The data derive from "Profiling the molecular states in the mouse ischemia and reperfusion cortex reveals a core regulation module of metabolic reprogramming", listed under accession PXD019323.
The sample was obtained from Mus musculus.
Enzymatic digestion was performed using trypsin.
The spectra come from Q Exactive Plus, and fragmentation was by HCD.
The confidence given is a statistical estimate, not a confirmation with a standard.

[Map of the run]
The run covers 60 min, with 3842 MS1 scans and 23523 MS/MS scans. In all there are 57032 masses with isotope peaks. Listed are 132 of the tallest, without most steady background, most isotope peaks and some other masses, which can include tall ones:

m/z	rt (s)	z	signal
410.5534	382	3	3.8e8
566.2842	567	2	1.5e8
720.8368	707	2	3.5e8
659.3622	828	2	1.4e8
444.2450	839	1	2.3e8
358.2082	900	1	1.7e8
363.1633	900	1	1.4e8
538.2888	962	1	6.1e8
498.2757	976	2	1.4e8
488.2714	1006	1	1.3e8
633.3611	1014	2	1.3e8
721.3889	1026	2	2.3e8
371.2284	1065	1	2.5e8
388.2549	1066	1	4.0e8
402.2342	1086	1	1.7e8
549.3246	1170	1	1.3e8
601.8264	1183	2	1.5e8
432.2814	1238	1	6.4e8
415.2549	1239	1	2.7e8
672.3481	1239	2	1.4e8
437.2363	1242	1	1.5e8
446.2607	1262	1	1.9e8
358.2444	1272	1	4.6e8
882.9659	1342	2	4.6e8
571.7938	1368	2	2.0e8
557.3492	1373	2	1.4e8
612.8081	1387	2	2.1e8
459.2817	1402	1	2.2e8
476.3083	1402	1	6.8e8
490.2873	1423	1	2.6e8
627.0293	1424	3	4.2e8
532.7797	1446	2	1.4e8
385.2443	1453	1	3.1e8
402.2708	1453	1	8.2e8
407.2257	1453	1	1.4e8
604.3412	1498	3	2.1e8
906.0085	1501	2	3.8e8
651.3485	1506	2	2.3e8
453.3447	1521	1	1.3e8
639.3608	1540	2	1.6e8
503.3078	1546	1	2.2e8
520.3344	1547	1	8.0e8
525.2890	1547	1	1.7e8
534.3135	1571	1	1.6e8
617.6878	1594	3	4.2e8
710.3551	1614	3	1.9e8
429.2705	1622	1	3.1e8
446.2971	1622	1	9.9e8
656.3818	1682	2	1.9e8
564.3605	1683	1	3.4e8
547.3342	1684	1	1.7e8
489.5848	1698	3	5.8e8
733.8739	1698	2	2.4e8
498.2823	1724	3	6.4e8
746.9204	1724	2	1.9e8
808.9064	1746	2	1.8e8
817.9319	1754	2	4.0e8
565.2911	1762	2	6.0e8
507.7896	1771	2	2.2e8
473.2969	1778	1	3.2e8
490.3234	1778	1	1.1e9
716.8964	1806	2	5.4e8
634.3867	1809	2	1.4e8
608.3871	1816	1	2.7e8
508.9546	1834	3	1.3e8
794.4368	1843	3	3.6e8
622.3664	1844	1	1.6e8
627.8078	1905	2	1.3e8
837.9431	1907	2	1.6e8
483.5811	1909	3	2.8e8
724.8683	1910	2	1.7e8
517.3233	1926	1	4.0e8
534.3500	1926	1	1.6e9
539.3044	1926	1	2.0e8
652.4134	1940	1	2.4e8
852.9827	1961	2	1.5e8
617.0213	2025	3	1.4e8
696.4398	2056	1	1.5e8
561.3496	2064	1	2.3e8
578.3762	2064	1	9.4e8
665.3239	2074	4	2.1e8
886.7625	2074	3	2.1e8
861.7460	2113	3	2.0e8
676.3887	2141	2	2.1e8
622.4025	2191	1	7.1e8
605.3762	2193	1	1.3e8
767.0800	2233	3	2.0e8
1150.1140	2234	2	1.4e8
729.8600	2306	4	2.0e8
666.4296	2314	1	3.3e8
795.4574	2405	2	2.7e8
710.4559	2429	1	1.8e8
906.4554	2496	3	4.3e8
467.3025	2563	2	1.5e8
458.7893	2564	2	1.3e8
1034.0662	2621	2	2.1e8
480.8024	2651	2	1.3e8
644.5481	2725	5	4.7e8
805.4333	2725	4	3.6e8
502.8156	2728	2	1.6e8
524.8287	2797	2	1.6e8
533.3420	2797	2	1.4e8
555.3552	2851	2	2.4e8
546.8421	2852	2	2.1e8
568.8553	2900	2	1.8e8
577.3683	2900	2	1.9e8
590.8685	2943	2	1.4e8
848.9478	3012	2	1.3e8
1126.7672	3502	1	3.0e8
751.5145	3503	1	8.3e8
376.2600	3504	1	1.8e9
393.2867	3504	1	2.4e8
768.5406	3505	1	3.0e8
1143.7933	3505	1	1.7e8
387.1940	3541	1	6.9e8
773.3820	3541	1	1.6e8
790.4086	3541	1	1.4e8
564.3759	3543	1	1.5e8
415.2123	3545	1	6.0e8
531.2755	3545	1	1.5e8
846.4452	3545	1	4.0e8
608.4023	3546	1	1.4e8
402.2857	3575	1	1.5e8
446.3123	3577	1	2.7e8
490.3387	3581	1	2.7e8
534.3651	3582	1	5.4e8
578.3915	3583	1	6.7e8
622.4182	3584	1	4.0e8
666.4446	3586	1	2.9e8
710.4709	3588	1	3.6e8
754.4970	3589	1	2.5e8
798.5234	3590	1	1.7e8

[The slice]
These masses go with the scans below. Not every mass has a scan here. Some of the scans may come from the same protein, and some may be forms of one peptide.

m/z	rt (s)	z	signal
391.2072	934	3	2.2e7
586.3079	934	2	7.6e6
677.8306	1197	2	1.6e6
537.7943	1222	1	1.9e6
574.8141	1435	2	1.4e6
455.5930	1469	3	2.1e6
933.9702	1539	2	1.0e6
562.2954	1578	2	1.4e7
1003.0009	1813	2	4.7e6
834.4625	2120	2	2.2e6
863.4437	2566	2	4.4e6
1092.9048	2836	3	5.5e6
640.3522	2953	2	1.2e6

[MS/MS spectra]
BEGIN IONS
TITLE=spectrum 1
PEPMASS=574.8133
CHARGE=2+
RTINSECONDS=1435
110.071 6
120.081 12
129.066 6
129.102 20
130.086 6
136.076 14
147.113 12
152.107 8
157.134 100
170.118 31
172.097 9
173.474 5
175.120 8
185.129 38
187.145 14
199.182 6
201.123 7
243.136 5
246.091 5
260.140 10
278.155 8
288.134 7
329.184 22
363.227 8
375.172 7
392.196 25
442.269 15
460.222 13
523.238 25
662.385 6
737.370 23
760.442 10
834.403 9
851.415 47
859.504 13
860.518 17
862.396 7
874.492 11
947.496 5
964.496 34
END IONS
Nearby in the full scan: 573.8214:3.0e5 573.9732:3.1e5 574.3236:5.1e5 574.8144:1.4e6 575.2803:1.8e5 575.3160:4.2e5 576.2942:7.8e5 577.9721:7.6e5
Assigned peaks: 147.113 y1, 278.155 y2, 392.196 y3, 523.238 y4, 737.370 y5, 851.415 y6, 964.496 y7, 185.129 b2, 129.102 y1-H2O, 130.086 y1-NH3, 375.172 y3-NH3, 157.134 a2, 246.091 int. MN, 329.184 int. NK(hib), 442.269 int. INK(hib), 460.222 int. NK(hib)M
Proposed peptide: AIINK(hib)MNMK
Confidence in the match: 90%

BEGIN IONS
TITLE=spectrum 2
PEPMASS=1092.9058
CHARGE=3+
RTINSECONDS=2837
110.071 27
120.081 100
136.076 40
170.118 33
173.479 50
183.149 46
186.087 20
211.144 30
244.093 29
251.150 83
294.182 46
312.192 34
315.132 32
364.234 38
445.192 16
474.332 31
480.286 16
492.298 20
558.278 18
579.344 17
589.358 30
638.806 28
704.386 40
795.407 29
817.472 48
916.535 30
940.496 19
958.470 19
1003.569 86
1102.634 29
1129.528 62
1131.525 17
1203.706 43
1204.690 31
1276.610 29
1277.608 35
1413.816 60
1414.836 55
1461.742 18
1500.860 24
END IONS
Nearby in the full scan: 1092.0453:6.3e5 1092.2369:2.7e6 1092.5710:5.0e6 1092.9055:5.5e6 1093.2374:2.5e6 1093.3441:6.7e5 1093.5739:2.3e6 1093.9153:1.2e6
Assigned peaks: 474.332 y3, 589.358 y4, 704.386 y5, 817.472 y6, 916.535 y7, 1003.569 y8, 1102.634 y9, 1203.706 y10, 1413.816 y12, 1500.860 y13, 251.150 b2, 364.234 b3, 492.298 b4, 795.407 b7, 958.470 b8, 1129.528 b10, 1276.610 b11, 638.806 b11²⁺, 183.149 int. PL-CO, 186.087 int. AN, 211.144 int. PL, 244.093 int. NE, 294.182 int. PLT-H2O, 312.192 int. PLT, 315.132 int. ANE, 445.192 int. DDK(hib), 558.278 int. IDDK(hib), 110.071 imm H, 120.081 imm F, 136.076 imm Y, 1277.608 b11+i
Proposed peptide: LHLQSTDYGNFLANEASPLTVSVIDDK(hib)LK at M+2
Confidence in the match: 75%

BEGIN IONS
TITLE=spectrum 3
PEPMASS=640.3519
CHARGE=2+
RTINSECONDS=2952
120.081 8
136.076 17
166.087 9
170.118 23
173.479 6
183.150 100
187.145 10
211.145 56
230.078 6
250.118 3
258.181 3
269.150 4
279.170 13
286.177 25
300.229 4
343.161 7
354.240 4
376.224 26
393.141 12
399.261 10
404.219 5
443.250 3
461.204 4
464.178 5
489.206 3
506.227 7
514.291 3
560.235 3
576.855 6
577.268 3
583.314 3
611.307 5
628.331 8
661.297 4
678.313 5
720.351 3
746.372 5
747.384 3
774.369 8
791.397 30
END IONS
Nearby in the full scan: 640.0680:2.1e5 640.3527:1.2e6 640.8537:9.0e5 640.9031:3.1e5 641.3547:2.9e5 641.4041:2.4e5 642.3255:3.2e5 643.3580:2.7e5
Assigned peaks: 166.087 y1, 279.170 y2, 376.224 y3, 286.177 b2, 399.261 b3, 514.291 b4, 628.331 b5, 791.397 b6, 269.150 b2-NH3, 611.307 b5-NH3, 774.369 b6-NH3, 258.181 a2, 343.161 int. IDN, 393.141 int. DNY, 443.250 int. K(hib)ID, 506.227 int. IDNY, 120.081 imm F, 136.076 imm Y
Proposed peptide: AK(hib)IDNYIPIF
Confidence in the match: 90%

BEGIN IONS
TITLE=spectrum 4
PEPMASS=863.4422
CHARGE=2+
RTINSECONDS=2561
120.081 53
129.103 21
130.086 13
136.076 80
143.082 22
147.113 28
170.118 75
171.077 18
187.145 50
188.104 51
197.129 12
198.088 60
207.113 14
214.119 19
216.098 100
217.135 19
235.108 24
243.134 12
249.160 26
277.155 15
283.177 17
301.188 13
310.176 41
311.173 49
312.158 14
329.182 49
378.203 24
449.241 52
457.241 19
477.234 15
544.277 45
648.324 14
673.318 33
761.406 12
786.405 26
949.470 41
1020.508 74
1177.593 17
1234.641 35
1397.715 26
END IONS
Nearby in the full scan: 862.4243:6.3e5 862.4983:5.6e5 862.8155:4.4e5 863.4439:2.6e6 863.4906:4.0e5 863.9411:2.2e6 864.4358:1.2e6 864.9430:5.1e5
Assigned peaks: 147.113 y1, 310.176 y2, 457.241 y3, 544.277 y4, 673.318 y5, 786.405 y6, 949.470 y7, 1020.508 y8, 1234.641 y9, 1397.715 y10, 216.098 b2, 329.182 b3, 129.103 y1-H2O, 130.086 y1-NH3, 198.088 b2-H2O, 311.173 b3-H2O, 312.158 b3-NH3, 188.104 a2, 301.188 a3, 207.113 int. AY-CO, 235.108 int. AY, 243.134 int. LE, 249.160 int. LY-CO, 277.155 int. LY, 378.203 int. YK(hib), 449.241 int. YK(hib)A, 477.234 int. AYLE, 120.081 imm F, 136.076 imm Y
Proposed peptide: NTLYK(hib)AYLESFYK
Confidence in the match: 90%

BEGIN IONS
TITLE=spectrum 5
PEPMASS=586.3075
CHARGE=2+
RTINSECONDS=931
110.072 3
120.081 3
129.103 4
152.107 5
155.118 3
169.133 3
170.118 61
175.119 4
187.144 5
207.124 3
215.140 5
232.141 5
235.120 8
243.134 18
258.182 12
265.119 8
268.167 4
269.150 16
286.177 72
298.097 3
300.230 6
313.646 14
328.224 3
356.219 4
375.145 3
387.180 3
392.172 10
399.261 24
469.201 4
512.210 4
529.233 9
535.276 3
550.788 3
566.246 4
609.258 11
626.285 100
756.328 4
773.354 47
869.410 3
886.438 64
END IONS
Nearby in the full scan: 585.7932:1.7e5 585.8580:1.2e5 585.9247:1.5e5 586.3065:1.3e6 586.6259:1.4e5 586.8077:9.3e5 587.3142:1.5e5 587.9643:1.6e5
Assigned peaks: 175.119 y1, 232.141 y2, 392.172 y3, 529.233 y4, 265.119 y4²⁺, 626.285 y5, 313.646 y5²⁺, 773.354 y6, 387.180 y6²⁺, 886.438 y7, 550.788 y8²⁺, 286.177 b2, 399.261 b3, 375.145 y3-NH3, 512.210 y4-NH3, 609.258 y5-NH3, 756.328 y6-NH3, 869.410 y7-NH3, 268.167 b2-H2O, 269.150 b2-NH3, 258.182 a2, 207.124 int. PH-CO, 235.120 int. PH, 298.097 int. HC(cam), 300.230 int. K(hib)L-CO, 328.224 int. K(hib)L, 110.072 imm H, 120.081 imm F
Proposed peptide: AK(hib)LFPHC(cam)GR
Confidence in the match: 90%

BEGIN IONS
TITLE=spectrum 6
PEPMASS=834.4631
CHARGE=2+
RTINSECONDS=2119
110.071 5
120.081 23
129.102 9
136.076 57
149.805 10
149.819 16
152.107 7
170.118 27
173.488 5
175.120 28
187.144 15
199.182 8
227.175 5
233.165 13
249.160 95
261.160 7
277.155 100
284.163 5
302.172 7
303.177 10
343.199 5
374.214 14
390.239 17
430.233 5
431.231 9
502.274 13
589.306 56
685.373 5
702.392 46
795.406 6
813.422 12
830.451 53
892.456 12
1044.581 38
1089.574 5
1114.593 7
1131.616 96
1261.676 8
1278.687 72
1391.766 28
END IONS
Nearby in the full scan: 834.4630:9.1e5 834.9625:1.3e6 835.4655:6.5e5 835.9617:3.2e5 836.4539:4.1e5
Assigned peaks: 175.120 y1, 303.177 y2, 374.214 y3, 502.274 y4, 589.306 y5, 702.392 y6, 830.451 y7, 1044.581 y8, 1131.616 y9, 1278.687 y10, 1391.766 y11, 277.155 b2, 390.239 b3, 813.422 y7-NH3, 1114.593 y9-NH3, 249.160 a2, 199.182 int. LL-CO, 227.175 int. LL, 233.165 int. LF-CO, 261.160 int. LF, 284.163 int. SK(hib)-H2O, 302.172 int. SK(hib), 343.199 int. K(hib)Q, 430.233 int. SK(hib)Q, 120.081 imm F, 136.076 imm Y
Proposed peptide: YLLFSK(hib)QLSQAQR
Confidence in the match: 90%

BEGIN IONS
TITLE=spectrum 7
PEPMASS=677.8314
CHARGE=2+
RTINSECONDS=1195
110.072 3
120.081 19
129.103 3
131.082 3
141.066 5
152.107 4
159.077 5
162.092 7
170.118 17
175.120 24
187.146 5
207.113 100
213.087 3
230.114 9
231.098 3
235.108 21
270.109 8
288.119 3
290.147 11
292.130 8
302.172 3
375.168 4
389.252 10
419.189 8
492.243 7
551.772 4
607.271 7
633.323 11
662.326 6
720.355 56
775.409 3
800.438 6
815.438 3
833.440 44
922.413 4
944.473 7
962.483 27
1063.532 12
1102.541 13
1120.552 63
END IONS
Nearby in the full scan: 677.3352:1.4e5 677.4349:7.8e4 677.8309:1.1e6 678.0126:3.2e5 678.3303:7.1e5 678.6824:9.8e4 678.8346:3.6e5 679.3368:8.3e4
Assigned peaks: 175.120 y1, 290.147 y2, 419.189 y3, 633.323 y4, 720.355 y5, 833.440 y6, 962.483 y7, 1063.532 y8, 1120.552 y9, 235.108 b2, 292.130 b3, 944.473 y7-H2O, 1102.541 y9-H2O, 551.772 y9-H2O²⁺, 375.168 b4-H2O, 207.113 a2, 131.082 int. GT-CO, 141.066 int. GT-H2O, 159.077 int. GT, 213.087 int. TE-H2O, 231.098 int. TE, 270.109 int. GTE-H2O, 288.119 int. GTE, 302.172 int. SK(hib), 120.081 imm F
Proposed peptide: SFGTELSK(hib)EDR
Confidence in the match: 90%

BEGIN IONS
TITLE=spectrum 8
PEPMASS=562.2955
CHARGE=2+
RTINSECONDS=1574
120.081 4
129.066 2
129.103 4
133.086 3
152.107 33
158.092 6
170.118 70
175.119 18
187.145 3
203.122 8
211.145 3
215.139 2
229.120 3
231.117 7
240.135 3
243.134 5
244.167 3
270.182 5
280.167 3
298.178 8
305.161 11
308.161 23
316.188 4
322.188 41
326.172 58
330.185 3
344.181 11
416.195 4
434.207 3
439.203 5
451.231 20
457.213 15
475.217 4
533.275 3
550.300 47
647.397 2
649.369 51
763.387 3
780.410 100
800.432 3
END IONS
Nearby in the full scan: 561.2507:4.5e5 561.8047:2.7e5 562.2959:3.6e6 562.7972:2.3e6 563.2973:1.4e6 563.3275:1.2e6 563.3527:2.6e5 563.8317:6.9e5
Assigned peaks: 175.119 y1, 322.188 y2, 451.231 y3, 550.300 y4, 649.369 y5, 780.410 y6, 344.181 b2, 158.092 y1-NH3, 305.161 y2-NH3, 434.207 y3-NH3, 533.275 y4-NH3, 763.387 y6-NH3, 326.172 b2-H2O, 457.213 b3-H2O, 316.188 a2, 203.122 int. MV-CO, 229.120 int. VE, 231.117 int. MV, 330.185 int. MVV, 120.081 imm F
Proposed peptide: EK(hib)MVVEFR
Confidence in the match: 90%

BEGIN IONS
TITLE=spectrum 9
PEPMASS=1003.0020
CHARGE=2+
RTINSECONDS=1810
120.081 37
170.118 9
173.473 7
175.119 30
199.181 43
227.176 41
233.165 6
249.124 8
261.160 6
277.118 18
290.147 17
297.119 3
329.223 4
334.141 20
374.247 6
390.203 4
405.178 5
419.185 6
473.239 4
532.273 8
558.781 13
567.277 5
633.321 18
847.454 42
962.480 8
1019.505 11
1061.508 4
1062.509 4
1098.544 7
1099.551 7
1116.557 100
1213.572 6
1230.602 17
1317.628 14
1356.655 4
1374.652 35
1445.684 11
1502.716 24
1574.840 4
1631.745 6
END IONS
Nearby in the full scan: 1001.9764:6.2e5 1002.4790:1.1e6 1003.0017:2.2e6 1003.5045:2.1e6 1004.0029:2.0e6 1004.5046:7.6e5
Assigned peaks: 175.119 y1, 290.147 y2, 419.185 y3, 532.273 y4, 633.321 y5, 847.454 y6, 962.480 y7, 1019.505 y8, 1116.557 y9, 558.781 y9²⁺, 1230.602 y10, 1317.628 y11, 1374.652 y12, 1445.684 y13, 1502.716 y14, 1631.745 y15, 227.176 b2, 374.247 b3, 1098.544 y9-H2O, 1213.572 y10-NH3, 199.181 a2, 233.165 int. LF-CO, 249.124 int. FE-CO, 261.160 int. LF, 277.118 int. FE, 334.141 int. FEG, 390.203 int. LFE, 405.178 int. FEGA, 120.081 imm F, 1099.551 y9-H2O+i
Proposed peptide: LLFEGAGSNPGDK(hib)TLEDR
Confidence in the match: 90%

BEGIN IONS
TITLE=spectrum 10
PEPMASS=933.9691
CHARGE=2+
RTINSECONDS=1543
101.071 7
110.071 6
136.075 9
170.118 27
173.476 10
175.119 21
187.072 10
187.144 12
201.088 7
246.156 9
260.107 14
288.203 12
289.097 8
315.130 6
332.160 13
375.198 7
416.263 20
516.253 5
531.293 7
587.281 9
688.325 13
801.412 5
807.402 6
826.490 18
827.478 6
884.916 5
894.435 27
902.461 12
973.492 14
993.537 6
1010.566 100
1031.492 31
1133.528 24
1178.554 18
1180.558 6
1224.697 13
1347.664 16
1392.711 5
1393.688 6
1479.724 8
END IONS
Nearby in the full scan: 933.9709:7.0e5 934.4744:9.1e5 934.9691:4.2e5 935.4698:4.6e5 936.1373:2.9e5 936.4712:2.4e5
Assigned peaks: 175.119 y1, 246.156 y2, 375.198 y3, 587.281 y5, 688.325 y6, 801.412 y7, 902.461 y8, 973.492 y9, 1133.528 y10, 1347.664 y11, 894.435 b7, 332.160 b3-H2O, 136.075 imm Y
Proposed peptide: YSVAVK(hib)C(cam)ATITPDEAR
Confidence in the match: 90%

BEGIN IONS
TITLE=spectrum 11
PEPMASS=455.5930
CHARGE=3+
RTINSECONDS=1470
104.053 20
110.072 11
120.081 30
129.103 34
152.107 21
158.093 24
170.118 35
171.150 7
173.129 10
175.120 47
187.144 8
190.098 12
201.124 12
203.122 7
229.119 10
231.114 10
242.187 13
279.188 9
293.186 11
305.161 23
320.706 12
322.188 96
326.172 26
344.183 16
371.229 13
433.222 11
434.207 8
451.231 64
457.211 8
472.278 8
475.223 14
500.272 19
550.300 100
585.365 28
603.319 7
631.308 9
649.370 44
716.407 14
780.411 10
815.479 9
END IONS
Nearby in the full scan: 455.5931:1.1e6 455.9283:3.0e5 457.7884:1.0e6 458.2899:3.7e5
Against scan 8, the neutral mass is about 241.18 Da heavier. The peaks in common include scan 8's y1, y2, y3, y4, y5 and y6. Moved by the same mass: that scan's b2 to 585.365 (b4 here).
Assigned peaks: 175.120 y1, 322.188 y2, 451.231 y3, 550.300 y4, 649.370 y5, 780.411 y6, 242.187 b2, 371.229 b3, 585.365 b4, 293.186 b4²⁺, 716.407 b5, 815.479 b6, 158.093 y1-NH3, 305.161 y2-NH3, 433.222 y3-H2O, 434.207 y3-NH3, 201.124 int. VE-CO, 229.119 int. VE, 326.172 int. EK(hib)-H2O, 344.183 int. EK(hib), 457.211 int. EK(hib)M-H2O, 472.278 int. KEK(hib), 475.223 int. EK(hib)M, 603.319 int. KEK(hib)M, 104.053 imm M, 120.081 imm F
Proposed peptide: LKEK(hib)MVVEFR
Confidence in the match: 90%

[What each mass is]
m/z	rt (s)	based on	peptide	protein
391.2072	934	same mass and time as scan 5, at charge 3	AK(hib)LFPHC(cam)GR	Atp6v0d1
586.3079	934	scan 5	AK(hib)LFPHC(cam)GR	Atp6v0d1
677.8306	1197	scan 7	SFGTELSK(hib)EDR	Atp6v0d1 (or a close relative)
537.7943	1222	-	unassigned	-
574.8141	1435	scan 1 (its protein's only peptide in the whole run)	AIINK(hib)MNMK	Acsf2 (rests on one peptide)
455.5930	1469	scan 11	LKEK(hib)MVVEFR	Atp6v0d1
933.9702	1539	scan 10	YSVAVK(hib)C(cam)ATITPDEAR	Idh2
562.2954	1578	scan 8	EK(hib)MVVEFR	Atp6v0d1
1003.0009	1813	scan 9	LLFEGAGSNPGDK(hib)TLEDR	Atp6v0d1
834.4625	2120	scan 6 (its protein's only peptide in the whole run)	YLLFSK(hib)QLSQAQR	Ttc19 (rests on one peptide)
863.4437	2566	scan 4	NTLYK(hib)AYLESFYK	Atp6v0d1
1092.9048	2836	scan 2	LHLQSTDYGNFLANEASPLTVSVIDDK(hib)LK at M+2 (uncertain)	Atp6v0d1, if the peptide is right
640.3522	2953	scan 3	AK(hib)IDNYIPIF	Atp6v0d1

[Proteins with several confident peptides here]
- Scans 3, 4, 5, 7, 8, 9 and 11: 7 peptides of V-type proton ATPase subunit d 1 (Atp6v0d1, P51863). These scans cover residues 74-83, 183-195, 227-246, 276-293 and 342-351 of its 351 residues. 1 of the peptides could also come from a close relative. Scan 2 may belong here too.